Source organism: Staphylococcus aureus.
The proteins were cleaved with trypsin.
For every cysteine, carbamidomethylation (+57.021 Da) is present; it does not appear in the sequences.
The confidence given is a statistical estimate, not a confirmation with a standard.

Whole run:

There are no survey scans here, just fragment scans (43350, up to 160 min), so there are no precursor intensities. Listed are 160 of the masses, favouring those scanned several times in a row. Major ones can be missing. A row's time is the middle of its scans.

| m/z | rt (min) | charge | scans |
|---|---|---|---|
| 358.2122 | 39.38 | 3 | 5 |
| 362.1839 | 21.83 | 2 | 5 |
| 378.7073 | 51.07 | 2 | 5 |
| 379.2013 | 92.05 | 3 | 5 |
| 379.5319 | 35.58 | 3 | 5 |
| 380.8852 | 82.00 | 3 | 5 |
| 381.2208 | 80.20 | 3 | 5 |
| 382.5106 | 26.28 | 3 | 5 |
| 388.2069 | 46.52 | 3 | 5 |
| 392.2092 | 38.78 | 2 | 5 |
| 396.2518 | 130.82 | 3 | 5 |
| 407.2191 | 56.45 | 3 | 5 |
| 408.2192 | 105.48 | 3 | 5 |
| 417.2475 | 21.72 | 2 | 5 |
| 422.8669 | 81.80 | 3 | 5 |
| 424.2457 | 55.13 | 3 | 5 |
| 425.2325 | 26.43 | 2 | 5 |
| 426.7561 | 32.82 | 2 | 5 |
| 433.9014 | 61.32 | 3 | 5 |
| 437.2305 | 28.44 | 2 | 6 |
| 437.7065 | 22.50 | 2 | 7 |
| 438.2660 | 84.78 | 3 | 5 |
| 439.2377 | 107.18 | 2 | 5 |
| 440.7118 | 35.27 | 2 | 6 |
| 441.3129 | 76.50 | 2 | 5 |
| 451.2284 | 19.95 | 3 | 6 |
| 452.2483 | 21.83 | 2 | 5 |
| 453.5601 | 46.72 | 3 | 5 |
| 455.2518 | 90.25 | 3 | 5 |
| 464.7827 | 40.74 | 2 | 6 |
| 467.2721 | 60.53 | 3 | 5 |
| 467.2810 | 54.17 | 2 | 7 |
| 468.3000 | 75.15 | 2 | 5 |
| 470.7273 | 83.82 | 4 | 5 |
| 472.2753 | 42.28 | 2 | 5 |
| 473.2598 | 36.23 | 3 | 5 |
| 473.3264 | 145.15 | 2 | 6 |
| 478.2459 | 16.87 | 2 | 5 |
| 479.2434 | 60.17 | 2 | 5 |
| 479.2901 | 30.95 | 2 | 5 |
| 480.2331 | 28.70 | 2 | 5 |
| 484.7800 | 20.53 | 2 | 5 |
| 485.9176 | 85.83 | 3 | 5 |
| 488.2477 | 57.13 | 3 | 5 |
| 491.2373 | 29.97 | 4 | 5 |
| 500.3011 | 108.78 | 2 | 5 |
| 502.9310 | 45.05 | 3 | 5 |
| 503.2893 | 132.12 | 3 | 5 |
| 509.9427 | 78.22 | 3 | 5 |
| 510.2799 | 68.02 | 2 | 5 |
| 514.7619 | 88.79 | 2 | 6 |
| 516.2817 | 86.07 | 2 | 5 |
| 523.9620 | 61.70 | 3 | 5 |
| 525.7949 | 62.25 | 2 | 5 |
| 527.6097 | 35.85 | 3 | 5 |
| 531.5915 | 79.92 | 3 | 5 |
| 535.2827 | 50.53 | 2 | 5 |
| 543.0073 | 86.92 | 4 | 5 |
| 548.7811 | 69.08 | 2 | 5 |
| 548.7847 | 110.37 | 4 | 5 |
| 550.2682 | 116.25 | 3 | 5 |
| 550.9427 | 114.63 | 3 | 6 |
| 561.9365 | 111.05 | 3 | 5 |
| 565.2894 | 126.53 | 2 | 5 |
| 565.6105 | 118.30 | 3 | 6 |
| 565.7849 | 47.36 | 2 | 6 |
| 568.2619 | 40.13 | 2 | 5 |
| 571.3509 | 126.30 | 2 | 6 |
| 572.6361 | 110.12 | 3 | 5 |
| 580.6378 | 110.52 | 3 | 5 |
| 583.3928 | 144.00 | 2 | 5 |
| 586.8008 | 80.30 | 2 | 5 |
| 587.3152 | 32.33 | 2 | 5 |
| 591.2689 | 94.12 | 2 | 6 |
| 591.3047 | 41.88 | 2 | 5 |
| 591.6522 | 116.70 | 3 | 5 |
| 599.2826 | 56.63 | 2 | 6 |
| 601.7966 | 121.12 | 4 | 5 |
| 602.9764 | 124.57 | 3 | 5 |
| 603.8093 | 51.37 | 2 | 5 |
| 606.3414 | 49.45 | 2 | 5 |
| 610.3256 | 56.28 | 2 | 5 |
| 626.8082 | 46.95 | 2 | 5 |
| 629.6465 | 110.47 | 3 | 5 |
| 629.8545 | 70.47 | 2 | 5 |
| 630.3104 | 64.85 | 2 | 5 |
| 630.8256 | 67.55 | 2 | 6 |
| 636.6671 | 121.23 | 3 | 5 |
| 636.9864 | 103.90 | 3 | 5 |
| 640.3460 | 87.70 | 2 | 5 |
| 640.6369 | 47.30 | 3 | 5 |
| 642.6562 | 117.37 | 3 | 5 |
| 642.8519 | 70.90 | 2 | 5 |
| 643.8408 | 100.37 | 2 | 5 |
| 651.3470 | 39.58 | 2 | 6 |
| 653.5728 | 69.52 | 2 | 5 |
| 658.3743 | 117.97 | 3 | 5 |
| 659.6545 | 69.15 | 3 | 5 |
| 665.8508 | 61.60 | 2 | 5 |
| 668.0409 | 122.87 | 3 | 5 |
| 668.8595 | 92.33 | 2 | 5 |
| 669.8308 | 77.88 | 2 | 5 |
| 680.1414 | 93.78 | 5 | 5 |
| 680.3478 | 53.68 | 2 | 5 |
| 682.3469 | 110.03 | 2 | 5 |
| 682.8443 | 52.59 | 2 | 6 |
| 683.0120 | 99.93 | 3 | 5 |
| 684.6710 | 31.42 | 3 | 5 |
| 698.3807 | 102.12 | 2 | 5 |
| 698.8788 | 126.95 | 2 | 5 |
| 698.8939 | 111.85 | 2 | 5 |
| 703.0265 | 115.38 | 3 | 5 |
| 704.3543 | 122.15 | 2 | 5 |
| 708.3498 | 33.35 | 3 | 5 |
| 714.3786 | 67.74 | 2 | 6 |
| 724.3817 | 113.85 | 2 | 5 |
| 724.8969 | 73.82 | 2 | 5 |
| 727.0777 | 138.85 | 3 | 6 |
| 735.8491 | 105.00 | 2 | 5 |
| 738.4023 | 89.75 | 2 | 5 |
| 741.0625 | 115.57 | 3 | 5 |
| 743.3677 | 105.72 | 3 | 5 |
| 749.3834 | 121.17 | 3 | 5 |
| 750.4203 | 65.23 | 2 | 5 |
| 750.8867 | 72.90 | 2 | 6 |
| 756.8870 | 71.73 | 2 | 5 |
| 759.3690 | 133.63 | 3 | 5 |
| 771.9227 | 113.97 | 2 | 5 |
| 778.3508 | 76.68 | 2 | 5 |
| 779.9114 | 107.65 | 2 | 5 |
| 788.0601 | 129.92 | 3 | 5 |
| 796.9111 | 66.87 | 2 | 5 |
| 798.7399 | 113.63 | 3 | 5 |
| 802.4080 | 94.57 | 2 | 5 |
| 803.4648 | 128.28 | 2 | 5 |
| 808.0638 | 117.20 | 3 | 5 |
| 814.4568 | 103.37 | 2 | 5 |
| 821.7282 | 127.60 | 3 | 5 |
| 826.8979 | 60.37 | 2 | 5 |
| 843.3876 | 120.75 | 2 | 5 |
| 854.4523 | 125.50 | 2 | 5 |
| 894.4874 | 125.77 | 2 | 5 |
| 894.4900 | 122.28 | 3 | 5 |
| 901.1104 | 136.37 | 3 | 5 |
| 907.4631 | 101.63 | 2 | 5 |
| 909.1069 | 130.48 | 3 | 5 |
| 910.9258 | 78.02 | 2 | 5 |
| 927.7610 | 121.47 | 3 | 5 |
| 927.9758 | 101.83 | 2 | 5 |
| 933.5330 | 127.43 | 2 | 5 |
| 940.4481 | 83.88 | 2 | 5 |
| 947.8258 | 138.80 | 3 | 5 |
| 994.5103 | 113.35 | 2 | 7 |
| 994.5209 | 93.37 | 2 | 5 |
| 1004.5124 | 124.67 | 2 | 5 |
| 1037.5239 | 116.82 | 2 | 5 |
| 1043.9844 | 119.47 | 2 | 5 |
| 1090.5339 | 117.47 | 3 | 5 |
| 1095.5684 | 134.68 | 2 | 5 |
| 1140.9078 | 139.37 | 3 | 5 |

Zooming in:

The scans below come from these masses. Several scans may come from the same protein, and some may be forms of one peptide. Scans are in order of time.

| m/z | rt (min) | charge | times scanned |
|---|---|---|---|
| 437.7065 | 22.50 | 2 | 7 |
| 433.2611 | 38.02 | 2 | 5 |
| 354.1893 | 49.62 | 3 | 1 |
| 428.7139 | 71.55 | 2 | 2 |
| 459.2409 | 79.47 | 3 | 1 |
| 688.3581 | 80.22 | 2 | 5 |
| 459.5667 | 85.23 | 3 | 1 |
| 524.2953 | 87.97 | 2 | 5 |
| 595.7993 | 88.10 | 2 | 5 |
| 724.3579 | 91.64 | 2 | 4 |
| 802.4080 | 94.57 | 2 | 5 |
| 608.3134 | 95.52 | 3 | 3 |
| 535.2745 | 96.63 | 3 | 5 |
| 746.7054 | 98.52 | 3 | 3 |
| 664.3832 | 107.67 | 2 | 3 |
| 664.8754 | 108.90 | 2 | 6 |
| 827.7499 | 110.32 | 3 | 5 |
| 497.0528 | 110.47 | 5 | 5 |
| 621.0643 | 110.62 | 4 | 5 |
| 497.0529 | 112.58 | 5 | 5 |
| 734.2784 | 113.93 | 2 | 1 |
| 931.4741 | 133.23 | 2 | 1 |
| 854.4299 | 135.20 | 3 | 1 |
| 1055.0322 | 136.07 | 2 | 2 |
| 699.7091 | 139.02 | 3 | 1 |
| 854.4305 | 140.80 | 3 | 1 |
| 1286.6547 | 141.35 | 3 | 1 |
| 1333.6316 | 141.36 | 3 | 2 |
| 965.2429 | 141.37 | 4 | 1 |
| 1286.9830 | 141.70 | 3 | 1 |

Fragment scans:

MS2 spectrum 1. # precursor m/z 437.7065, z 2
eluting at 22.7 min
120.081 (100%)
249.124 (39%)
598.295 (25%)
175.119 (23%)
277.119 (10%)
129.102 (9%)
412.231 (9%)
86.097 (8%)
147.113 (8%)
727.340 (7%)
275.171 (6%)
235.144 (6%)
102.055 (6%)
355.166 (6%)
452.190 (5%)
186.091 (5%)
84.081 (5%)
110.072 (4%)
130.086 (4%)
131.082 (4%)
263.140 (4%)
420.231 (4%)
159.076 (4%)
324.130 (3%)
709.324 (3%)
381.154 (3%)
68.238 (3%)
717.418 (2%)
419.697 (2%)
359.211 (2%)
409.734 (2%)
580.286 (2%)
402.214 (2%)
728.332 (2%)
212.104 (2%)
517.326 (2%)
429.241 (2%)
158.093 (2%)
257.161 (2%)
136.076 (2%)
Putative peptide: FEGEHGAK
Reliability: 99%
Assigned peaks:
mz,ion
147.11,y1+
275.17,y3+
412.23,y4+
598.30,y6+
727.34,y7+
277.12,b2+
129.10,y1-H2O+
130.09,y1-NH3+
257.16,y3-H2O+
580.29,y6-H2O+
709.32,y7-H2O+
355.17,y7-H2O++
249.12,a2+
324.13,internal GEH
381.15,internal GEHG
84.08,K-NH3 immonium
102.06,E immonium
110.07,H immonium
120.08,F immonium

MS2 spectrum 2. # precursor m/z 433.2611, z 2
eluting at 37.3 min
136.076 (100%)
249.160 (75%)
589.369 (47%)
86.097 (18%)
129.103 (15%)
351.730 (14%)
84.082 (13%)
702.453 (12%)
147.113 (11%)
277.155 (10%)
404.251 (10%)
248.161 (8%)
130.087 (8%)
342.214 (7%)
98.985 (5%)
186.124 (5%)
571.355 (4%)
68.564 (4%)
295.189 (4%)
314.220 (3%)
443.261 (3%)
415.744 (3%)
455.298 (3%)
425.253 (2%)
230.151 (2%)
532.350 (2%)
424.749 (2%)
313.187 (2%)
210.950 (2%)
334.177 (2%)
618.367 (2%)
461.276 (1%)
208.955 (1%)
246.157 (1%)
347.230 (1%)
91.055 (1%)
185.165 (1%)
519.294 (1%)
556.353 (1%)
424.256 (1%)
Putative peptide: YLGKGVTK
Reliability: 99%
Assigned peaks:
mz,ion
147.11,y1+
248.16,y2+
347.23,y3+
404.25,y4+
532.35,y5+
589.37,y6+
295.19,y6++
702.45,y7+
351.73,y7++
277.16,b2+
334.18,b3+
519.29,b5+
618.37,b6+
129.10,y1-H2O+
130.09,y1-NH3+
230.15,y2-H2O+
571.36,y6-H2O+
249.16,a2+
424.26,precursor-H2O++
424.75,precursor-NH3++
186.12,internal GK
342.21,internal GKGV
84.08,K-NH3 immonium
86.10,L/I immonium
136.08,Y immonium

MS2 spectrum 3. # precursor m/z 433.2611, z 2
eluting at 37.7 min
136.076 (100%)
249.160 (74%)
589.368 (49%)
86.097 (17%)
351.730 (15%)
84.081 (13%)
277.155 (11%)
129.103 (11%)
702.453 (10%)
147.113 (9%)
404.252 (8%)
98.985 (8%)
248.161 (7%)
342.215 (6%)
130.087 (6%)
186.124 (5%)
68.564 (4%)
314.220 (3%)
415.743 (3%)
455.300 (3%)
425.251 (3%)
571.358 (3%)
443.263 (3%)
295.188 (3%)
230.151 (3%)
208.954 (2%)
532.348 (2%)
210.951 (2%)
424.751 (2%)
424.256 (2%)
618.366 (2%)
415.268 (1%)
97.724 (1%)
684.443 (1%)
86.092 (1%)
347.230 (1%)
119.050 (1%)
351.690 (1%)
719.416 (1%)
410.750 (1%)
The same precursor as scan 2 and at about the same time. The peaks in common include scan 2's y2+, y3+, y4+, y5+, y6+, y6++, y7+ and y7++.
Putative peptide: YLGKGVTK
Reliability: 99%
Assigned peaks:
mz,ion
147.11,y1+
248.16,y2+
347.23,y3+
404.25,y4+
532.35,y5+
589.37,y6+
295.19,y6++
702.45,y7+
351.73,y7++
277.16,b2+
618.37,b6+
719.42,b7+
129.10,y1-H2O+
130.09,y1-NH3+
230.15,y2-H2O+
571.36,y6-H2O+
684.44,y7-H2O+
249.16,a2+
424.26,precursor-H2O++
424.75,precursor-NH3++
186.12,internal GK
342.22,internal GKGV
84.08,K-NH3 immonium
86.10,L/I immonium
136.08,Y immonium

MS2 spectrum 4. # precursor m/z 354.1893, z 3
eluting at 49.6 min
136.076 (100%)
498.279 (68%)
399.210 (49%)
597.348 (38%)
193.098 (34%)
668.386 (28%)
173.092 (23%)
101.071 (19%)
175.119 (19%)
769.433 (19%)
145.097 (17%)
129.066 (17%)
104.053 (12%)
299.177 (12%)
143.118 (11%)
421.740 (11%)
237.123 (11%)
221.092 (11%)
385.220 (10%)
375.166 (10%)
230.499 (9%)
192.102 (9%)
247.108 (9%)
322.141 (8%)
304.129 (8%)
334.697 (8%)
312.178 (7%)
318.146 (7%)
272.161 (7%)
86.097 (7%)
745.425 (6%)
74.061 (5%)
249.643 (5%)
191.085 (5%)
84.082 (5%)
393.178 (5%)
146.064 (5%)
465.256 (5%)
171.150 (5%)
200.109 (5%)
Putative peptide: AGYTAVVSHR
Reliability: 99%
Assigned peaks:
mz,ion
175.12,y1+
312.18,y2+
399.21,y3+
200.11,y3++
498.28,y4+
249.64,y4++
597.35,y5+
299.18,y5++
668.39,y6+
334.70,y6++
769.43,y7+
385.22,y7++
129.07,b2+
393.18,b4+
375.17,b4-H2O+
101.07,a2+
145.10,internal TA-CO
173.09,internal TA
193.10,internal GY-CO
221.09,internal GY
272.16,internal TAV
304.13,internal GYT-H2O
322.14,internal GYT
74.06,T immonium
136.08,Y immonium

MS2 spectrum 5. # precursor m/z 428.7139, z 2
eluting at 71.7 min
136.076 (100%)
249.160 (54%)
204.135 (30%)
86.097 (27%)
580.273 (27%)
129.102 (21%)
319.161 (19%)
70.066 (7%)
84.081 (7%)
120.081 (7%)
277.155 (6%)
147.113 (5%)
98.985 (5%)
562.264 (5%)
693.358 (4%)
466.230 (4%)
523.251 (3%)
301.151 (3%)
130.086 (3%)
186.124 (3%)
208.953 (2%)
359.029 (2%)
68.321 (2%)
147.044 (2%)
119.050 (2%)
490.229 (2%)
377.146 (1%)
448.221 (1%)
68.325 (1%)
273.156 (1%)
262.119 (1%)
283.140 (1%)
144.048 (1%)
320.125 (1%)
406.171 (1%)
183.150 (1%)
Putative peptide: YLGGFN(deam)GK
Reliability: 99%
Assigned peaks:
mz,ion
147.11,y1+
204.14,y2+
319.16,y3+
466.23,y4+
523.25,y5+
580.27,y6+
693.36,y7+
277.16,b2+
129.10,y1-H2O+
130.09,y1-NH3+
186.12,y2-H2O+
301.15,y3-H2O+
448.22,y4-H2O+
249.16,a2+
262.12,internal GGF
320.13,internal GFN(deam)
377.15,internal GGFN(deam)
84.08,K-NH3 immonium
86.10,L/I immonium
120.08,F immonium
136.08,Y immonium

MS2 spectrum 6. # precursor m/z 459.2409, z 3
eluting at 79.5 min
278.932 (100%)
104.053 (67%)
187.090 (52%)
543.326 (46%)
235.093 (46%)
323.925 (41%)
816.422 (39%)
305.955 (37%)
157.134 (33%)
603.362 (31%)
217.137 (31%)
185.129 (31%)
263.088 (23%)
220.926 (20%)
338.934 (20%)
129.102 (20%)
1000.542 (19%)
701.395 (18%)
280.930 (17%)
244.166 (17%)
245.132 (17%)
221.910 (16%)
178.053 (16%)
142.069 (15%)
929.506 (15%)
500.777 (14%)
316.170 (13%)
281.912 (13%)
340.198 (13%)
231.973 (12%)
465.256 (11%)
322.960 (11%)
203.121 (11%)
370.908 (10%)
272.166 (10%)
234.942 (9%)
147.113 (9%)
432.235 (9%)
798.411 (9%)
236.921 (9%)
Putative peptide: MMIALDGTPNKGK
Reliability: 99%
Assigned peaks:
mz,ion
147.11,y1+
543.33,y5+
272.17,y5++
701.40,y7+
816.42,y8+
929.51,y9+
465.26,y9++
1000.54,y10+
500.78,y10++
263.09,b2+
129.10,y1-H2O+
798.41,y8-H2O+
235.09,a2+
316.17,internal MIA
340.20,internal PNK
104.05,M immonium

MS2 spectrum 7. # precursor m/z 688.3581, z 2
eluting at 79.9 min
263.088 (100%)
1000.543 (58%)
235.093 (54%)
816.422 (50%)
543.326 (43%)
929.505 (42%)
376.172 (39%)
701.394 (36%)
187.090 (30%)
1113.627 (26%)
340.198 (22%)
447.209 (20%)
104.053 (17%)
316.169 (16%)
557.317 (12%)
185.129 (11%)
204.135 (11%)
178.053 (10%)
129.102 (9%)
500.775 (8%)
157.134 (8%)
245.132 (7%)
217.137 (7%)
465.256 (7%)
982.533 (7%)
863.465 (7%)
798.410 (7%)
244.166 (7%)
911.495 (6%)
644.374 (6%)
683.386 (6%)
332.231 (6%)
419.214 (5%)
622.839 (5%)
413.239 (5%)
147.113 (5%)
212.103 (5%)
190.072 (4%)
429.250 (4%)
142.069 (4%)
Same neutral mass as scan 6, at another charge and at about the same time. Recurring here: that scan's y1+, y5+, y7+, y8+, y9+, y9++, y10+ and y10++.
Putative peptide: MMIALDGTPNKGK
Reliability: 99%
Assigned peaks:
mz,ion
147.11,y1+
204.14,y2+
332.23,y3+
543.33,y5+
644.37,y6+
701.39,y7+
816.42,y8+
929.51,y9+
465.26,y9++
1000.54,y10+
500.78,y10++
1113.63,y11+
557.32,y11++
622.84,y12++
263.09,b2+
376.17,b3+
447.21,b4+
129.10,y1-H2O+
429.25,y4-NH3+
683.39,y7-H2O+
798.41,y8-H2O+
911.50,y9-H2O+
982.53,y10-H2O+
235.09,a2+
419.21,a4+
157.13,internal IA-CO
185.13,internal IA
212.10,internal PN
217.14,internal MI-CO
245.13,internal MI
316.17,internal MIA
340.20,internal PNK
413.24,internal IALD
104.05,M immonium

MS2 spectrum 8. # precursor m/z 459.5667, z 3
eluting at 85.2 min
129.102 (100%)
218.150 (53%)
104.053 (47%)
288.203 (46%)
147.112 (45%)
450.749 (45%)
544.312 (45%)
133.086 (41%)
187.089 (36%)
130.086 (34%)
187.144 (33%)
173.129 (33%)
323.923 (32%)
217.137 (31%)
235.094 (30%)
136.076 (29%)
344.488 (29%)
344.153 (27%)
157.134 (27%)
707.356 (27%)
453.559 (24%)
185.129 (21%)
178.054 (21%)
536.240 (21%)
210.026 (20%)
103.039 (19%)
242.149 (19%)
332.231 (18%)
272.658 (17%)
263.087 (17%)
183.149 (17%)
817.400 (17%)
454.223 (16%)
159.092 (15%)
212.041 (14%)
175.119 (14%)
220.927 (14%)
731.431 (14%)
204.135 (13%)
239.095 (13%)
Relative to scan 7, the neutral mass is about 0.98 Da heavier. Recurring here: scan 7's b2+, y1+, y2+ and y3+. Shifted by that mass: that scan's y5+ to 544.31, y8+ to 817.40.
Putative peptide: MMIALDGTPN(deam)KGK
Reliability: 95%
Assigned peaks:
mz,ion
147.11,y1+
204.14,y2+
332.23,y3+
544.31,y5+
272.66,y5++
817.40,y8+
263.09,b2+
129.10,y1-H2O+
130.09,y1-NH3+
235.09,a2+
453.56,precursor-H2O+++
104.05,M immonium

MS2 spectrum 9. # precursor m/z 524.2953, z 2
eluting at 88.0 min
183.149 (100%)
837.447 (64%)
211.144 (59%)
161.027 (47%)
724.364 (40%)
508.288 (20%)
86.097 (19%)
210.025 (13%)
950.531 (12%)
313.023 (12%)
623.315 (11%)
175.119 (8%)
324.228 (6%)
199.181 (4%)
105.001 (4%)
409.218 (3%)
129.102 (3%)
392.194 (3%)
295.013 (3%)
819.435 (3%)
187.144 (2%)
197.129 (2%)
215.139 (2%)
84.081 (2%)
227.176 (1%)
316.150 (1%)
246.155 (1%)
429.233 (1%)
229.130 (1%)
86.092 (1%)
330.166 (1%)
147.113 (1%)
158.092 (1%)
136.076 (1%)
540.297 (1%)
Putative peptide: PIITDVYAR
Reliability: 99%
Assigned peaks:
mz,ion
175.12,y1+
246.16,y2+
409.22,y3+
508.29,y4+
623.32,y5+
724.36,y6+
837.45,y7+
950.53,y8+
211.14,b2+
324.23,b3+
158.09,y1-NH3+
229.13,y2-NH3+
392.19,y3-NH3+
819.44,y7-H2O+
183.15,a2+
187.14,internal IT-CO
197.13,internal IT-H2O
199.18,internal II-CO
215.14,internal IT
227.18,internal II
316.15,internal TDV
330.17,internal ITD
429.23,internal ITDV
86.10,L/I immonium
136.08,Y immonium

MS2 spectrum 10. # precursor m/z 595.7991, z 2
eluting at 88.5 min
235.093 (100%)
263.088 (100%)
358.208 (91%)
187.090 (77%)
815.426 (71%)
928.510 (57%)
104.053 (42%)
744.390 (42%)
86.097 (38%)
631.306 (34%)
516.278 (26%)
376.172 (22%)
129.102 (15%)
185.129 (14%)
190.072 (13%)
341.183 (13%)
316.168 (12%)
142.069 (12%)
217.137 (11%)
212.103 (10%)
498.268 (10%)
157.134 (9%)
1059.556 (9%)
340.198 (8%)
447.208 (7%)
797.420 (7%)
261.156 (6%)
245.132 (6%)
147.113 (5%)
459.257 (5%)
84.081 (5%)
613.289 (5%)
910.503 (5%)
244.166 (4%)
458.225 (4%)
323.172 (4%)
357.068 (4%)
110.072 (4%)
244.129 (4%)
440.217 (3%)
Relative to scan 6, the neutral mass is about 185.12 Da lighter. Shared peaks include that scan's b2+ and y1+. Moved by the same mass: that scan's y5+ to 358.21 (y3+ here), y7+ to 516.28 (y5+ here), y8+ to 631.31 (y6+ here), y9+ to 744.39 (y7+ here), y10+ to 815.43 (y8+ here).
Putative peptide: MMIALDGTPNK
Reliability: 99%
Assigned peaks:
mz,ion
147.11,y1+
261.16,y2+
358.21,y3+
459.26,y4+
516.28,y5+
631.31,y6+
744.39,y7+
815.43,y8+
928.51,y9+
1059.56,y10+
263.09,b2+
376.17,b3+
447.21,b4+
129.10,y1-H2O+
244.13,y2-NH3+
340.20,y3-H2O+
341.18,y3-NH3+
498.27,y5-H2O+
613.29,y6-H2O+
797.42,y8-H2O+
910.50,y9-H2O+
235.09,a2+
157.13,internal IA-CO
185.13,internal IA
212.10,internal PN
217.14,internal MI-CO
245.13,internal MI
316.17,internal MIA
84.08,K-NH3 immonium
86.10,L/I immonium
104.05,M immonium

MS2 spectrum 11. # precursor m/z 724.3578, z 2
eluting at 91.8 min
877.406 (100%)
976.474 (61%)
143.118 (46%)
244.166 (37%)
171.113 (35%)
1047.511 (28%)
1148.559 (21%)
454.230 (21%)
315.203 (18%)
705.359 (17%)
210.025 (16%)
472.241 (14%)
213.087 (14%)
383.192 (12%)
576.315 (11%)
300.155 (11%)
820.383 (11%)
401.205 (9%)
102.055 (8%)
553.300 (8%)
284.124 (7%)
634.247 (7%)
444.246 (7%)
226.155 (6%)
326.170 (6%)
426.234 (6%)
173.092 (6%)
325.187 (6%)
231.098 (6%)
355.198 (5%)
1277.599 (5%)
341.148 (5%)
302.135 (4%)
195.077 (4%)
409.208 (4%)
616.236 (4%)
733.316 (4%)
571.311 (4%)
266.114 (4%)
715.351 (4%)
Putative peptide: GLETAVGDEGGFAPK
Reliability: 99%
Assigned peaks:
mz,ion
244.17,y2+
315.20,y3+
576.32,y6+
705.36,y7+
820.38,y8+
877.41,y9+
976.47,y10+
1047.51,y11+
1148.56,y12+
1277.60,y13+
171.11,b2+
300.16,b3+
401.21,b4+
472.24,b5+
571.31,b6+
226.16,y2-H2O+
383.19,b4-H2O+
454.23,b5-H2O+
553.30,b6-H2O+
143.12,a2+
444.25,a5+
715.35,precursor-H2O++
173.09,internal TA
213.09,internal ET-H2O
231.10,internal ET
284.12,internal ETA-H2O
302.14,internal ETA
102.06,E immonium

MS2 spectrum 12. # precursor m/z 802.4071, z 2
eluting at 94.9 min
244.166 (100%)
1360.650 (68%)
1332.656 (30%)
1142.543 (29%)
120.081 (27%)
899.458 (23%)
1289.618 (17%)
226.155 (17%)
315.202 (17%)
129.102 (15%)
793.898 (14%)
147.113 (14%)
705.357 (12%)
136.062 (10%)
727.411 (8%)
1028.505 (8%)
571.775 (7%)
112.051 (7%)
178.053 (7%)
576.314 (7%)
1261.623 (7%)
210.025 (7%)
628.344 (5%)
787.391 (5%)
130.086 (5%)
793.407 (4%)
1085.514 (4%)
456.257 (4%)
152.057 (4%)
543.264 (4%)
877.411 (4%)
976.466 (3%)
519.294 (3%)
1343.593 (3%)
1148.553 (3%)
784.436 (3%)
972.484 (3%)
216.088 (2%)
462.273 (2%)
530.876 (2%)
Against scan 11, the neutral mass is about 156.10 Da heavier. Recurring here: scan 11's y2+, y3+, y6+, y7+, y9+, y10+ and y12+. Moved by the same mass: that scan's b3+ to 456.26 (b4+ here), b5+ to 628.34 (b6+ here), b6+ to 727.41 (b7+ here).
Putative peptide: RGLETAVGDEGGFAPK
Reliability: 99%
Assigned peaks:
mz,ion
147.11,y1+
244.17,y2+
315.20,y3+
462.27,y4+
519.29,y5+
576.31,y6+
705.36,y7+
877.41,y9+
976.47,y10+
1148.55,y12+
456.26,b4+
628.34,b6+
727.41,b7+
784.44,b8+
899.46,b9+
1028.51,b10+
1085.51,b11+
543.26,b11++
1142.54,b12+
571.78,b12++
1289.62,b13+
1360.65,b14+
129.10,y1-H2O+
130.09,y1-NH3+
226.16,y2-H2O+
1261.62,a13+
1332.66,a14+
793.41,precursor-H2O++
793.90,precursor-NH3++
120.08,F immonium

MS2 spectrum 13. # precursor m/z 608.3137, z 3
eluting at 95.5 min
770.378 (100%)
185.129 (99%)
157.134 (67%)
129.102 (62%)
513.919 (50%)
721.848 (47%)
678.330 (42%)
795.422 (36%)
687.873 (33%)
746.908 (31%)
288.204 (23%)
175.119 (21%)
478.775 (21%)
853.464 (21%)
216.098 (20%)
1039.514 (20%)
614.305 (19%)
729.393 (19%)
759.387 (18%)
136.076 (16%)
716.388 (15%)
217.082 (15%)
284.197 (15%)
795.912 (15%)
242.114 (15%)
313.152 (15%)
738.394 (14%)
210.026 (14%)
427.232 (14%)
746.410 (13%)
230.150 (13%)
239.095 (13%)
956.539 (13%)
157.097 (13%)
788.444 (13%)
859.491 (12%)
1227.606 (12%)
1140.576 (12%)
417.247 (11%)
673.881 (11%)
Putative peptide: ALVPSGASTGEHEAVELR
Reliability: 99%
Assigned peaks:
mz,ion
175.12,y1+
288.20,y2+
417.25,y3+
716.39,y6+
853.46,y7+
427.23,y7++
1039.51,y9+
1140.58,y10+
1227.61,y11+
614.31,y11++
678.33,y13++
721.85,y14++
770.38,y15++
513.92,y15+++
185.13,b2+
284.20,b3+
157.13,a2+
216.10,internal SGA
242.11,internal PSG
313.15,internal PSGA

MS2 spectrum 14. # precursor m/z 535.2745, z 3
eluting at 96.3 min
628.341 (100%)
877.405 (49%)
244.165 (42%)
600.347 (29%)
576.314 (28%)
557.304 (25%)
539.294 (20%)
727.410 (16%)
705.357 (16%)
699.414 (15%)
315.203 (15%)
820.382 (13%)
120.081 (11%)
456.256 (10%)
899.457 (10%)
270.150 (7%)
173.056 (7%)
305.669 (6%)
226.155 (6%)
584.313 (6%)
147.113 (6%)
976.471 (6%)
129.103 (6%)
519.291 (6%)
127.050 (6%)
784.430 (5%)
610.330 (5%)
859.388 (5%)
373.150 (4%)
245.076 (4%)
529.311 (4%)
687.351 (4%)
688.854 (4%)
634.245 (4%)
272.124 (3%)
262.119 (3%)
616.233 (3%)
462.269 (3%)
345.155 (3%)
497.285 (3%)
Same neutral mass as scan 12, in a different charge state. Shared peaks include scan 12's y2+, y3+, y4+, y5+, y6+, y7+, y9+ and y10+.
Putative peptide: RGLETAVGDEGGFAPK
Reliability: 99%
Assigned peaks:
mz,ion
147.11,y1+
244.17,y2+
315.20,y3+
462.27,y4+
519.29,y5+
576.31,y6+
705.36,y7+
820.38,y8+
877.41,y9+
976.47,y10+
456.26,b4+
557.30,b5+
628.34,b6+
727.41,b7+
784.43,b8+
899.46,b9+
129.10,y1-H2O+
226.16,y2-H2O+
687.35,y7-H2O+
859.39,y9-H2O+
539.29,b5-H2O+
270.15,b5-H2O++
610.33,b6-H2O+
305.67,b6-H2O++
529.31,a5+
600.35,a6+
699.41,a7+
173.06,internal GD
245.08,internal DE
262.12,internal GGF
272.12,internal VGD
120.08,F immonium

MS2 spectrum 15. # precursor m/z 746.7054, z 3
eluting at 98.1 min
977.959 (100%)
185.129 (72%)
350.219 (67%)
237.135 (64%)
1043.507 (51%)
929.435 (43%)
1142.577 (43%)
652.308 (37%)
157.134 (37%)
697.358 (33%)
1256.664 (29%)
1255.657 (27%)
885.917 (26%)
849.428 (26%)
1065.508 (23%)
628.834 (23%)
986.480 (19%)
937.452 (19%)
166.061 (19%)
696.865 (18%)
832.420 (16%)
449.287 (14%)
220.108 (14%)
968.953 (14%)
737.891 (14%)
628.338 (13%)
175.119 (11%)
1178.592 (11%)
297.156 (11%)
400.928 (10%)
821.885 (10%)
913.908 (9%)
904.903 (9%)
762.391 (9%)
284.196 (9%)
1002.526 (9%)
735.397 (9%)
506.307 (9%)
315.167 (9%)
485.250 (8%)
Relative to scan 13, this peptide measures about 415.18 Da heavier. Shared peaks include scan 13's b2+ and b3+. Moved by the same mass, divided by the ion's charge: that scan's y3+ to 832.42 (y7+ here), y11++ to 821.89 (y15++ here), y13++ to 885.92 (y17++ here), y14++ to 929.44 (y18++ here), y15++ to 977.96 (y19++ here).
Putative peptide: ALVPSGASTGEHEAVELRDGDK
Reliability: 90%
Assigned peaks:
mz,ion
832.42,y7+
1002.53,y9+
821.89,y15++
885.92,y17++
929.44,y18++
977.96,y19++
652.31,y19+++
185.13,b2+
284.20,b3+
968.95,y19-H2O++
157.13,a2+

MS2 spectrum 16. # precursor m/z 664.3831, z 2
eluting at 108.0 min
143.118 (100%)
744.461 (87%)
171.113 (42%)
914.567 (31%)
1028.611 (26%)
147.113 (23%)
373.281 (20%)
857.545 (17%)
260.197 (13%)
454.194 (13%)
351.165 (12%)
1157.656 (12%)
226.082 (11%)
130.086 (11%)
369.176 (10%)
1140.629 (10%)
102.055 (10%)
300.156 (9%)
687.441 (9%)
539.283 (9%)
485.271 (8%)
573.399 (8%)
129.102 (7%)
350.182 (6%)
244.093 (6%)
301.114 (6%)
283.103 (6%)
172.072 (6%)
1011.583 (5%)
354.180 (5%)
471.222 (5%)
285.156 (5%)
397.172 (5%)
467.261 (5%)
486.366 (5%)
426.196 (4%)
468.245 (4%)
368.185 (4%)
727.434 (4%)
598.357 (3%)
Putative peptide: GIENGIGNSILIK
Reliability: 99%
Assigned peaks:
mz,ion
147.11,y1+
260.20,y2+
373.28,y3+
486.37,y4+
573.40,y5+
687.44,y6+
744.46,y7+
857.55,y8+
914.57,y9+
1028.61,y10+
1157.66,y11+
171.11,b2+
300.16,b3+
471.22,b5+
129.10,y1-H2O+
130.09,y1-NH3+
727.43,y7-NH3+
1011.58,y10-NH3+
1140.63,y11-NH3+
397.17,b4-NH3+
454.19,b5-NH3+
143.12,a2+
172.07,internal NG
226.08,internal EN-H2O
244.09,internal EN
283.10,internal ENG-H2O
285.16,internal NGI
301.11,internal ENG
102.06,E immonium

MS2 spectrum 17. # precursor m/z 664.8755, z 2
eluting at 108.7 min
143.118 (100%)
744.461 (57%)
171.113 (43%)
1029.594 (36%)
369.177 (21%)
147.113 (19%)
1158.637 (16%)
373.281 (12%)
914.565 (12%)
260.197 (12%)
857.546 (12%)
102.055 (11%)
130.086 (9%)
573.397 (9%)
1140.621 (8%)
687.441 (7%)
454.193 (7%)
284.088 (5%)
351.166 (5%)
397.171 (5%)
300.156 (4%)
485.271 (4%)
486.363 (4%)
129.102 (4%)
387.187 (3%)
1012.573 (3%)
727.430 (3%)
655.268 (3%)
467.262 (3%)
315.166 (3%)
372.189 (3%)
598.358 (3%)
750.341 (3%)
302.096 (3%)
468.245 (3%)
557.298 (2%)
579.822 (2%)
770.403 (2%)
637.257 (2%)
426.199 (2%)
Against scan 16, this peptide measures about 0.98 Da heavier. Recurring here: that scan's y2+, y3+, y4+, y5+, y6+, y7+, y8+ and y9+. Moved by the same mass: scan 16's y10+ to 1029.59, y11+ to 1158.64.
Putative peptide: GIEN(deam)GIGNSILIK
Reliability: 99%
Assigned peaks:
mz,ion
147.11,y1+
260.20,y2+
373.28,y3+
486.36,y4+
573.40,y5+
687.44,y6+
744.46,y7+
857.55,y8+
914.57,y9+
1029.59,y10+
1158.64,y11+
579.82,y11++
171.11,b2+
300.16,b3+
129.10,y1-H2O+
130.09,y1-NH3+
727.43,y7-NH3+
1012.57,y10-NH3+
1140.62,y11-H2O+
397.17,b4-H2O+
454.19,b5-H2O+
143.12,a2+
284.09,internal EN(deam)G-H2O
302.10,internal EN(deam)G
315.17,internal NSI
372.19,internal IGNS
102.06,E immonium

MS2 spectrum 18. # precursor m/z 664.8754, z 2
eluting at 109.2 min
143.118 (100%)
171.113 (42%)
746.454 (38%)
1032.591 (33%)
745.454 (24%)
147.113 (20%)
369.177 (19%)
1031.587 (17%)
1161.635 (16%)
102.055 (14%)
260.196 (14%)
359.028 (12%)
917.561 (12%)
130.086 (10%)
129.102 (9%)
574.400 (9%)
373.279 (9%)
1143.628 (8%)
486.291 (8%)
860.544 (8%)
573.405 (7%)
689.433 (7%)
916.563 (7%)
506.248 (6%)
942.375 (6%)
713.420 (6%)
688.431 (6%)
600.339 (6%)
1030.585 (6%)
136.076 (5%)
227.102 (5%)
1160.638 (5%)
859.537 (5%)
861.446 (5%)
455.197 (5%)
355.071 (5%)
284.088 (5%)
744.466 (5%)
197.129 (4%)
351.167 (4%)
The same precursor as scan 17. A modification may sit on another residue here, which would move the fragments between the two sites. The peaks in common include scan 17's b2+, y1+, y2+, y3+ and y5+.
Putative peptide: GIENGIGN(deam)SILIK
Reliability: 65%
Alternative assignments: GIEN(deam)GIGNSILIK, 30%
Assigned peaks, assuming the first:
mz,ion
147.11,y1+
260.20,y2+
373.28,y3+
573.41,y5+
688.43,y6+
745.45,y7+
171.11,b2+
129.10,y1-H2O+
130.09,y1-NH3+
143.12,a2+
102.06,E immonium

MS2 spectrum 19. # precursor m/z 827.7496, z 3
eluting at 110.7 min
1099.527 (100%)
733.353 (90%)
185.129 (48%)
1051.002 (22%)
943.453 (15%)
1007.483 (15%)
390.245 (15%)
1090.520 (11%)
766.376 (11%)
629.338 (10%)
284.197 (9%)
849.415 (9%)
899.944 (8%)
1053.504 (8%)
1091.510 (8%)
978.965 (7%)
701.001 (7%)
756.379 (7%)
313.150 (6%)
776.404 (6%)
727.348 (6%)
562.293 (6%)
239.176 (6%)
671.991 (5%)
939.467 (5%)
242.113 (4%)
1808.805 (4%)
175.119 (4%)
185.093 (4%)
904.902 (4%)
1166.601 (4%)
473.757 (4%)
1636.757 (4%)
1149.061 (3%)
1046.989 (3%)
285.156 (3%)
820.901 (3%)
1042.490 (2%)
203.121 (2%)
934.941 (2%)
Against scan 15, this peptide measures about 243.13 Da heavier. Recurring here: that scan's b2+ and b3+. Shifted by that mass, divided by the ion's charge: that scan's y15++ to 943.45 (y17++ here), y17++ to 1007.48 (y19++ here), y18++ to 1051.00 (y20++ here), y19++ to 1099.53 (y21++ here), y19+++ to 733.35 (y21+++ here).
Putative peptide: ALVPSGASTGEHEAVELRDGDKSR
Reliability: 99%
Assigned peaks:
mz,ion
175.12,y1+
390.25,y3+
562.29,y5+
473.76,y8++
756.38,y13++
820.90,y14++
849.42,y15++
899.94,y16++
943.45,y17++
978.97,y18++
1007.48,y19++
1051.00,y20++
1099.53,y21++
733.35,y21+++
1149.06,y22++
766.38,y22+++
185.13,b2+
284.20,b3+
934.94,y17-NH3++
1042.49,y20-NH3++
1090.52,y21-H2O++
185.09,internal PS
242.11,internal PSG
313.15,internal PSGA

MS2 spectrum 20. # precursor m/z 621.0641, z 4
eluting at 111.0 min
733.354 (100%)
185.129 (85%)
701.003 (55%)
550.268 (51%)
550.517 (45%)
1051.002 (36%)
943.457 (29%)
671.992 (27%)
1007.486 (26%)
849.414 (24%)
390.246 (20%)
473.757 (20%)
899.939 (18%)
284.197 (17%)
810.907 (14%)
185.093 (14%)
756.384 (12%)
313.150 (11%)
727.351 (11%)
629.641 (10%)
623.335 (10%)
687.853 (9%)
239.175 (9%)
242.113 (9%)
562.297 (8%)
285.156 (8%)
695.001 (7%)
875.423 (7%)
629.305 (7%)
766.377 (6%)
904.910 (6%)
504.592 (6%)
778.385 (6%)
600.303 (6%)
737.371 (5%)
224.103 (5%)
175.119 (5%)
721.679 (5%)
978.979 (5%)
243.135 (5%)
Same neutral mass as scan 19, in a different charge state and at about the same time. Recurring here: scan 19's y15++, y16++, y17++, y18++, y19++, y20++, y21+++ and y22+++.
Putative peptide: ALVPSGASTGEHEAVELRDGDKSR
Reliability: 99%
Assigned peaks:
mz,ion
175.12,y1+
390.25,y3+
562.30,y5+
473.76,y8++
623.34,y11++
687.85,y12++
756.38,y13++
504.59,y13+++
849.41,y15++
899.94,y16++
943.46,y17++
629.31,y17+++
978.98,y18++
1007.49,y19++
671.99,y19+++
1051.00,y20++
701.00,y20+++
733.35,y21+++
550.27,y21++++
766.38,y22+++
185.13,b2+
284.20,b3+
185.09,internal PS
224.10,internal PSG-H2O
242.11,internal PSG
243.14,internal EL
313.15,internal PSGA
550.52,y21++++ M+1
629.64,y17+++ M+1

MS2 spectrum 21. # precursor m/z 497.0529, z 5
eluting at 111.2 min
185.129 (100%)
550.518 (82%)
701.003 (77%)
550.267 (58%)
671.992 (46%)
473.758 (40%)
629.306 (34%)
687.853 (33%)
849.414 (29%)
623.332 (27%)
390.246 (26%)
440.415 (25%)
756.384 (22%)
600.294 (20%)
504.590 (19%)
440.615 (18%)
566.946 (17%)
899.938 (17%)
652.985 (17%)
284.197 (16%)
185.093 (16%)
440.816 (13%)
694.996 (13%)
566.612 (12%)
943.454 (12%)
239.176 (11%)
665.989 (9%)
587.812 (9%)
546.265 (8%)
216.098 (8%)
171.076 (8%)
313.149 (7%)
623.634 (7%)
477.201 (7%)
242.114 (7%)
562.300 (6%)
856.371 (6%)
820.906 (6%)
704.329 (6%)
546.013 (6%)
Same neutral mass as scan 20, at another charge and at about the same time. The peaks in common include scan 20's y13++, y13+++, y15++, y16++, y17++, y17+++, y19+++ and y20+++.
Putative peptide: ALVPSGASTGEHEAVELRDGDKSR
Reliability: 99%
Assigned peaks:
mz,ion
390.25,y3+
562.30,y5+
473.76,y8++
587.81,y10++
623.33,y11++
687.85,y12++
756.38,y13++
504.59,y13+++
820.91,y14++
849.41,y15++
566.61,y15+++
899.94,y16++
600.29,y16+++
943.45,y17++
629.31,y17+++
652.99,y18+++
671.99,y19+++
701.00,y20+++
440.42,y21^5
185.13,b2+
284.20,b3+
185.09,internal PS
216.10,internal SGA
242.11,internal PSG
313.15,internal PSGA
440.62,y21^5 M+1
440.82,y21^5 M+2
566.95,y15+++ M+1

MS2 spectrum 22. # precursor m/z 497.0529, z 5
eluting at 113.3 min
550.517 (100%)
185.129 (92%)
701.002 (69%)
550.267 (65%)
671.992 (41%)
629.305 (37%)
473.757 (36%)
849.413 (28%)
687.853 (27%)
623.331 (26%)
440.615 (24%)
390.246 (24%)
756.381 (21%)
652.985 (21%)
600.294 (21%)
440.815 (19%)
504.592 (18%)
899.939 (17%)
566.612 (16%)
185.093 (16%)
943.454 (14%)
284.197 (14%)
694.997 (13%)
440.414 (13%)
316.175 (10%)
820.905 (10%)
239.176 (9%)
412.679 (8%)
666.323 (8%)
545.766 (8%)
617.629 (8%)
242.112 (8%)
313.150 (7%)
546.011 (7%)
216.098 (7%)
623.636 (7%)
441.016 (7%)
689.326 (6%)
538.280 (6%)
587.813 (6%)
The same precursor as scan 21, but 2 min later. The peaks in common include scan 21's y16++, y16+++, y17++, y17+++, y18+++, y19+++, y20+++ and y21^5.
Putative peptide: ALVPSGASTGEHEAVELRDGDKSR
Reliability: 99%
Assigned peaks:
mz,ion
390.25,y3+
473.76,y8++
316.18,y8+++
538.28,y9++
587.81,y10++
623.33,y11++
687.85,y12++
756.38,y13++
504.59,y13+++
820.91,y14++
849.41,y15++
566.61,y15+++
899.94,y16++
600.29,y16+++
943.45,y17++
629.31,y17+++
652.99,y18+++
671.99,y19+++
701.00,y20+++
440.41,y21^5
185.13,b2+
284.20,b3+
185.09,internal PS
216.10,internal SGA
242.11,internal PSG
313.15,internal PSGA
440.62,y21^5 M+1
440.82,y21^5 M+2
441.02,y21^5 M+3

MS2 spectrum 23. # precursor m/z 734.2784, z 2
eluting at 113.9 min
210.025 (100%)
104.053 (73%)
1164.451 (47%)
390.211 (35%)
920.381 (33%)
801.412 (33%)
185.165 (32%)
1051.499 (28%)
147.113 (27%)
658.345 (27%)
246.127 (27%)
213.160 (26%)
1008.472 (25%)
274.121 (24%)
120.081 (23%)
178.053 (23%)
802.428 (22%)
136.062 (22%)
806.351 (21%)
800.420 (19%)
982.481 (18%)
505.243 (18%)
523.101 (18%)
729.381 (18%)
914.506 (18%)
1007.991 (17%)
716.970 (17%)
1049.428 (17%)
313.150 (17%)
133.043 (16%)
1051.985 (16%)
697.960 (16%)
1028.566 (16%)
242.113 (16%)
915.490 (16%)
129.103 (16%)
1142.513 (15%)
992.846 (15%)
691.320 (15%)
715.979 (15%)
Putative peptide: DGMDENDWDGWK
Reliability: 99%
Assigned peaks:
mz,ion
147.11,y1+
390.21,y3+
505.24,y4+
691.32,y5+
806.35,y6+
920.38,y7+
1049.43,y8+
1164.45,y9+
129.10,y1-H2O+
104.05,M immonium

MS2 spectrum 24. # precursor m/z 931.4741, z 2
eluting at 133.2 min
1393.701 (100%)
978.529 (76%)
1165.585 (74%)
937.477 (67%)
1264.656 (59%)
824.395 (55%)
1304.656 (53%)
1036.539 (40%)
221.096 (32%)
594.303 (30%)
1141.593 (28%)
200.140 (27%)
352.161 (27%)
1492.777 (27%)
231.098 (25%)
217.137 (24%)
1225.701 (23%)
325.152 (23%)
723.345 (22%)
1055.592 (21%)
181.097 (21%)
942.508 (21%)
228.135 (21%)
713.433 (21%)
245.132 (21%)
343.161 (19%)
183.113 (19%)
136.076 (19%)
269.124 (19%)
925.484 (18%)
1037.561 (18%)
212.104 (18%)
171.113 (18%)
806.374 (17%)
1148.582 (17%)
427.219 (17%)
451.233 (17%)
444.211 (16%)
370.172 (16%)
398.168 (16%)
Putative peptide: GNPTVEVEVLTESGAFGR
Reliability: 90%
Assigned peaks:
mz,ion
594.30,y6+
723.35,y7+
824.40,y8+
937.48,y9+
1036.54,y10+
1165.59,y11+
1264.66,y12+
1393.70,y13+
1492.78,y14+
269.12,b3+
370.17,b4+
806.37,y8-H2O+
352.16,b4-H2O+
451.23,b5-H2O+
212.10,internal NP
231.10,internal TE
427.22,internal PTVE

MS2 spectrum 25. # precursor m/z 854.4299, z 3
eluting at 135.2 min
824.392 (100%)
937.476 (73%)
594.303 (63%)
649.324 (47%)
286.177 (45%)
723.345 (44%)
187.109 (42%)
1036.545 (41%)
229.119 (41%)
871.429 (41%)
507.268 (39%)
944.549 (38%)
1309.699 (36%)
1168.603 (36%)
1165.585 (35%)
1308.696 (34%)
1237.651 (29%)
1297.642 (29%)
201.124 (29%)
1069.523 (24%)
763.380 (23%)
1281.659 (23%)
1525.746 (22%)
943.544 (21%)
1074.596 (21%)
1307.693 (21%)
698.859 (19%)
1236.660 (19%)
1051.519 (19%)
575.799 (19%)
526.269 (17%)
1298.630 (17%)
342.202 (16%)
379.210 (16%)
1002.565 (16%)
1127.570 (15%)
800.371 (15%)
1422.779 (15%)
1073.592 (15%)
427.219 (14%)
Against scan 24, the neutral mass is about 699.33 Da heavier. The peaks in common include that scan's y6+, y7+, y8+, y9+, y10+ and y11+. Shifted by that mass: that scan's b4+ to 1069.52 (b10+ here).
Putative peptide: EVLDSRGNPTVEVEVLTESGAFGR
Reliability: 99%
Assigned peaks:
mz,ion
379.21,y3+
507.27,y5+
594.30,y6+
723.35,y7+
824.39,y8+
937.48,y9+
1036.55,y10+
1165.59,y11+
229.12,b2+
342.20,b3+
871.43,b8+
1069.52,b10+
1168.60,b11+
1297.64,b12+
649.32,b12++
698.86,b13++
1525.75,b14+
763.38,b14++
1051.52,b10-H2O+
575.80,b11-H2O++
201.12,a2+
427.22,internal PTVE

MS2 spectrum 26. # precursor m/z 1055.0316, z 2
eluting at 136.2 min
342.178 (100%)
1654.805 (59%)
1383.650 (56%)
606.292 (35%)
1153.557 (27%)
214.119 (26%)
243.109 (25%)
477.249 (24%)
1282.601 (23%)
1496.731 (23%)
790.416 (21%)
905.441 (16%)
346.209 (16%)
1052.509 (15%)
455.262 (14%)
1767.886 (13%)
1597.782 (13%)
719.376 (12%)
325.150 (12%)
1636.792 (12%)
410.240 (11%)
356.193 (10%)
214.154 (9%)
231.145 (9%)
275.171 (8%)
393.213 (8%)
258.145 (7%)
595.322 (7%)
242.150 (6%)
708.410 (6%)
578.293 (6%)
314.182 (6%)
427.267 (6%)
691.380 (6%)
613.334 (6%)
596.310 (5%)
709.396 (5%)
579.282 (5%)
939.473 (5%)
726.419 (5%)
Putative peptide: VNQIGTLTETFDAIEMAQK
Reliability: 99%
Assigned peaks:
mz,ion
275.17,y2+
346.21,y3+
477.25,y4+
606.29,y5+
719.38,y6+
790.42,y7+
905.44,y8+
1052.51,y9+
1153.56,y10+
1282.60,y11+
1383.65,y12+
1496.73,y13+
1597.78,y14+
1654.81,y15+
1767.89,y16+
214.12,b2+
342.18,b3+
455.26,b4+
613.33,b6+
726.42,b7+
258.15,y2-NH3+
1636.79,y15-H2O+
325.15,b3-NH3+
595.32,b6-H2O+
596.31,b6-NH3+
708.41,b7-H2O+
709.40,b7-NH3+
939.47,b9-NH3+
314.18,a3+
427.27,a4+
214.15,internal QI-CO
242.15,internal QI
243.11,internal NQ
356.19,internal NQI

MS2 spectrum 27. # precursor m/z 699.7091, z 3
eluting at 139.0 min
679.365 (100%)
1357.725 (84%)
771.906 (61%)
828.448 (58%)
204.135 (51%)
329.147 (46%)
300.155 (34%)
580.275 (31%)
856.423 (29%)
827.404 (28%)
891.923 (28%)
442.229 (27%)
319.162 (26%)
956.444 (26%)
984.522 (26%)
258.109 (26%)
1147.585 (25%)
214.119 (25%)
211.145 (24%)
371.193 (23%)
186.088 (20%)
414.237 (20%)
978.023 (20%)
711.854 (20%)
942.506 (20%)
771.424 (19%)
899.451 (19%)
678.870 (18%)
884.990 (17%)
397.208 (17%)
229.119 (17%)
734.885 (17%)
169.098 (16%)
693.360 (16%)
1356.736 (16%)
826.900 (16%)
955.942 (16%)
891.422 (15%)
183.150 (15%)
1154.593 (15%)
Relative to scan 5, this peptide measures about 1240.69 Da heavier. Shared peaks include scan 5's y2+, y3+, y6+ and y7+.
Putative peptide: AAADLLGQPLYKYLGGFN(deam)GK
Reliability: 99%
Assigned peaks:
mz,ion
204.14,y2+
319.16,y3+
580.28,y6+
693.36,y7+
856.42,y8+
984.52,y9+
1147.59,y10+
1357.73,y12+
679.37,y12++
771.91,y14++
828.45,y15++
884.99,y16++
942.51,y17++
978.02,y18++
214.12,b3+
329.15,b4+
442.23,b5+
734.89,y13-NH3++
414.24,a5+
183.15,internal PL-CO
186.09,internal GQ
211.15,internal PL
229.12,internal DL
258.11,internal AAD
300.16,internal ADL
371.19,internal AADL

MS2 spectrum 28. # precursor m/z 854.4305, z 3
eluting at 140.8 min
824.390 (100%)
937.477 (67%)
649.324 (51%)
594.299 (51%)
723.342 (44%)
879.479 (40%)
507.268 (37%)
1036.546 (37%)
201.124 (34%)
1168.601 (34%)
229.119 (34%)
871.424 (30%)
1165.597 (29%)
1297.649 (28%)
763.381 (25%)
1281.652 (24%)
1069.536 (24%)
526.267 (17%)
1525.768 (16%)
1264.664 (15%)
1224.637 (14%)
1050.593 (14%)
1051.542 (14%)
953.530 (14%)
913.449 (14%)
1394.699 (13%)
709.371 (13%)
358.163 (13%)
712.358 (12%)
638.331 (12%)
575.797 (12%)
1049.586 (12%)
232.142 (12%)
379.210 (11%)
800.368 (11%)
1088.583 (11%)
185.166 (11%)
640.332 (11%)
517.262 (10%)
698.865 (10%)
The same precursor as scan 25, but 6 min later. The peaks in common include scan 25's y3+, y5+, y6+, y7+, y8+, y9+, y10+ and y11+.
Putative peptide: EVLDSRGNPTVEVEVLTESGAFGR
Reliability: 99%
Assigned peaks:
mz,ion
232.14,y2+
379.21,y3+
507.27,y5+
594.30,y6+
723.34,y7+
824.39,y8+
937.48,y9+
1036.55,y10+
1165.60,y11+
1264.66,y12+
229.12,b2+
871.42,b8+
1069.54,b10+
1168.60,b11+
1297.65,b12+
649.32,b12++
698.87,b13++
1525.77,b14+
763.38,b14++
526.27,b10-H2O++
575.80,b11-H2O++
201.12,a2+
358.16,internal EVE

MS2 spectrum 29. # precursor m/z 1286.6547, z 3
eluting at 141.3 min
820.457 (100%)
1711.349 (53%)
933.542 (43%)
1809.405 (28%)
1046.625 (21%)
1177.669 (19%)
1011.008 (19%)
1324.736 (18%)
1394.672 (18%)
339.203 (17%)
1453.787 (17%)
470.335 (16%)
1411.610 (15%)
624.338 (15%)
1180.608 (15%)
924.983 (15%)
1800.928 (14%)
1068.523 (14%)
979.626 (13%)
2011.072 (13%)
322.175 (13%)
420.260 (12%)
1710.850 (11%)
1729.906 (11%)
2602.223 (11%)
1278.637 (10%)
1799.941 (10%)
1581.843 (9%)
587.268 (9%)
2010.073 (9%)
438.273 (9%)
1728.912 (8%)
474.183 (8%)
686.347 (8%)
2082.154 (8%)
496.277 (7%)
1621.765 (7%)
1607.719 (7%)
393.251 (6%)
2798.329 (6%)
Putative peptide: QLPVPMMNIVNGGSHSDAPIAFQEFMILPVGATTFK
Reliability: 90%
Assigned peaks:
mz,ion
496.28,y4+
624.34,y6+
820.46,y8+
933.54,y9+
1046.63,y10+
1177.67,y11+
1324.74,y12+
1453.79,y13+
1581.84,y14+
1728.91,y15+
1799.94,y16+
2010.07,y18+
1710.85,y32++
339.20,b3+
438.27,b4+
322.18,b3-NH3+
420.26,b4-H2O+
474.18,internal PMMN
587.27,internal PMMNI
1729.91,y15+ M+1
2011.07,y18+ M+1

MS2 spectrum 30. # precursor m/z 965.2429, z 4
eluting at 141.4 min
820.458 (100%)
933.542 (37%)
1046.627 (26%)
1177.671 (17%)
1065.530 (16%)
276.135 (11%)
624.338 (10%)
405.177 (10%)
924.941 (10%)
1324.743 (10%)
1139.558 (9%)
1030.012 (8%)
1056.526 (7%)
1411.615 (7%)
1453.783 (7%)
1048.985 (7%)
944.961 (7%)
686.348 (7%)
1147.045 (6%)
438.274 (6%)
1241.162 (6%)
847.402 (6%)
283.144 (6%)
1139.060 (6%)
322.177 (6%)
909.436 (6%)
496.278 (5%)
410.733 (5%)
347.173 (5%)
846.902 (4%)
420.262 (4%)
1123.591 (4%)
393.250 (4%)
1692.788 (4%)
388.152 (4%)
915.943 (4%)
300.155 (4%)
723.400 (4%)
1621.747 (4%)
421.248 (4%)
The same neutral mass as scan 29, at another charge and at about the same time. The peaks in common include that scan's y4+, y6+, y8+, y9+, y10+, y11+, y12+ and y13+.
Putative peptide: QLPVPMMNIVNGGSHSDAPIAFQEFMILPVGATTFK
Reliability: 90%
Assigned peaks:
mz,ion
496.28,y4+
624.34,y6+
723.40,y7+
820.46,y8+
410.73,y8++
933.54,y9+
1046.63,y10+
1177.67,y11+
1324.74,y12+
1453.78,y13+
438.27,b4+
1123.59,b10+
924.94,b18++
1030.01,b20++
1065.53,b21++
1139.06,b22++
322.18,b3-NH3+
420.26,b4-H2O+
421.25,b4-NH3+
915.94,b18-H2O++
1056.53,b21-H2O++
276.14,internal FQ
347.17,internal AFQ
405.18,internal FQE
686.35,internal PIAFQE
1139.56,b22++ M+1

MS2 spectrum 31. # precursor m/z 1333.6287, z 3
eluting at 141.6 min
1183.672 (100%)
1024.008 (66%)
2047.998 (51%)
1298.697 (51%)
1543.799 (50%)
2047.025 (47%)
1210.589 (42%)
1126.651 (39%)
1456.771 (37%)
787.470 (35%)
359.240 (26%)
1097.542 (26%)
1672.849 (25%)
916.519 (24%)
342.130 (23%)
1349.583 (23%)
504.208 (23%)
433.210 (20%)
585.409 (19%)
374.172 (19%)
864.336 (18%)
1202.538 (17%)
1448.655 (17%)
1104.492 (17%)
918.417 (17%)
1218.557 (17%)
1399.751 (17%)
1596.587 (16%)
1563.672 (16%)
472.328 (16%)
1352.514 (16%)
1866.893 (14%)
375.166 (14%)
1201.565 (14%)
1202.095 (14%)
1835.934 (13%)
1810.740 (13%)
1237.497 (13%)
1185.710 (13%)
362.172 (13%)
Putative peptide: FVDAIQDEWNM(ox)VDPEFPNYESGTNGPLESDLLLAR picked at isotope +1
Reliability: 90%
Assigned peaks:
mz,ion
359.24,y3+
472.33,y4+
585.41,y5+
787.47,y7+
916.52,y8+
1126.65,y10+
1183.67,y11+
362.17,b3+
433.21,b4+
918.42,b8+
1104.49,b9+
1218.56,b10+
1201.57,y22-NH3++
342.13,internal DPE
374.17,internal PEF
375.17,internal PNY
504.21,internal PNYE

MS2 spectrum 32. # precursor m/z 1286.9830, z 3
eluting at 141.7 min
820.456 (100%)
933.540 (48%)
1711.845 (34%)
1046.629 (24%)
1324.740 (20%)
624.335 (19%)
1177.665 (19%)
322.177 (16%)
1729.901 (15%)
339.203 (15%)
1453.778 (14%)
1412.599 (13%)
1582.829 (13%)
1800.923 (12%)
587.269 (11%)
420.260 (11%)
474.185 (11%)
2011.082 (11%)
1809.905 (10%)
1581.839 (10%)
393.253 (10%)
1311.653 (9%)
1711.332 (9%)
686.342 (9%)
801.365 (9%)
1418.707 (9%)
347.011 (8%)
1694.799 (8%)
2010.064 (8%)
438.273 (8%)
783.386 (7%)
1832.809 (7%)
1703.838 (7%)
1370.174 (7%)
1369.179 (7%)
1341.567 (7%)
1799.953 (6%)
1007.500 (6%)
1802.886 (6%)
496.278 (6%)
Putative peptide: QLPVPMMNIVNGGSHSDAPIAFQ(deam)EFMILPVGATTFK
Reliability: 45%
Alternative assignments: QLPVPMMNIVN(deam)GGSHSDAPIAFQEFMILPVGATTFK, 35%; QLPVPMMN(deam)IVNGGSHSDAPIAFQEFMILPVGATTFK, 5%; other, 15%
Assigned peaks, assuming the first:
mz,ion
496.28,y4+
624.34,y6+
820.46,y8+
933.54,y9+
1046.63,y10+
1177.67,y11+
1324.74,y12+
1453.78,y13+
1582.83,y14+
1729.90,y15+
1800.92,y16+
2011.08,y18+
1311.65,y25++
1711.33,y32++
339.20,b3+
438.27,b4+
322.18,b3-NH3+
420.26,b4-H2O+
1007.50,b9-NH3+
474.19,internal PMMN
587.27,internal PMMNI
686.34,internal PMMNIV
1711.85,y32++ M+1

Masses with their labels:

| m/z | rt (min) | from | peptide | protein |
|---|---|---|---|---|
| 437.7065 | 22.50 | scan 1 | FEGEHGAK | eno |
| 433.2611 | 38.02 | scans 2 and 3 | YLGKGVTK | eno |
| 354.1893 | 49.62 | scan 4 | AGYTAVVSHR | eno |
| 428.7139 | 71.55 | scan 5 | YLGGFN(deam)GK | eno |
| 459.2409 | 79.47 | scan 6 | MMIALDGTPNKGK | eno |
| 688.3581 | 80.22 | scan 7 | MMIALDGTPNKGK | eno |
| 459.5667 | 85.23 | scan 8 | MMIALDGTPN(deam)KGK | eno |
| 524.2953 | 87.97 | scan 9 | PIITDVYAR | eno |
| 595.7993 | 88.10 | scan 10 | MMIALDGTPNK | eno |
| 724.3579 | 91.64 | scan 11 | GLETAVGDEGGFAPK | eno |
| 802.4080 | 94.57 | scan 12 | RGLETAVGDEGGFAPK | eno |
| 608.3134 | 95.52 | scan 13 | ALVPSGASTGEHEAVELR | eno |
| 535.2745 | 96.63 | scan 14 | RGLETAVGDEGGFAPK | eno |
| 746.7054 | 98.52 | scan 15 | ALVPSGASTGEHEAVELRDGDK | eno |
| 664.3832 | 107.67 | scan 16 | GIENGIGNSILIK | eno |
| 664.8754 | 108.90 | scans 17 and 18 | GIEN(deam)GIGNSILIK | eno |
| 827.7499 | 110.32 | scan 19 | ALVPSGASTGEHEAVELRDGDKSR | eno |
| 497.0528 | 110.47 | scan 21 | ALVPSGASTGEHEAVELRDGDKSR | eno |
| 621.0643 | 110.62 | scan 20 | ALVPSGASTGEHEAVELRDGDKSR | eno |
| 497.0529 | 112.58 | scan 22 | ALVPSGASTGEHEAVELRDGDKSR | eno |
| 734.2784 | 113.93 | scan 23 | DGMDENDWDGWK | eno |
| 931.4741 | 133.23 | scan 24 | GNPTVEVEVLTESGAFGR | eno |
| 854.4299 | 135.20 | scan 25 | EVLDSRGNPTVEVEVLTESGAFGR | eno |
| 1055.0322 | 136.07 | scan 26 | VNQIGTLTETFDAIEMAQK | eno |
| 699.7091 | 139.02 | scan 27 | AAADLLGQPLYKYLGGFN(deam)GK | eno |
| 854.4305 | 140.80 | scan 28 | EVLDSRGNPTVEVEVLTESGAFGR | eno |
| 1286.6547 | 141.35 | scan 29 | QLPVPMMNIVNGGSHSDAPIAFQEFMILPVGATTFK | eno |
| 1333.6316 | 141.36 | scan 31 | FVDAIQDEWNM(ox)VDPEFPNYESGTNGPLESDLLLAR picked at isotope +1 | zwf |
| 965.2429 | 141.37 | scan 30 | QLPVPMMNIVNGGSHSDAPIAFQEFMILPVGATTFK | eno |
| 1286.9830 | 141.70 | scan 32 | QLPVPMMNIVNGGSHSDAPIAFQ(deam)EFMILPVGATTFK (site uncertain) | eno |

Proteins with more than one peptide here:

- Scans 1, 2, 3, 4, 5, 6, 7, 8, 9, 10, 11, 12, 13, 14, 15, 16, 17, 18, 19, 20, 21, 22, 23, 24, 25, 26, 27, 28, 29, 30 and 32: 19 peptides of Enolase (eno, O69174). These scans cover residues 2-66, 95-107, 123-178, 198-213, 261-268, 292-303 and 331-372 of its 434 residues.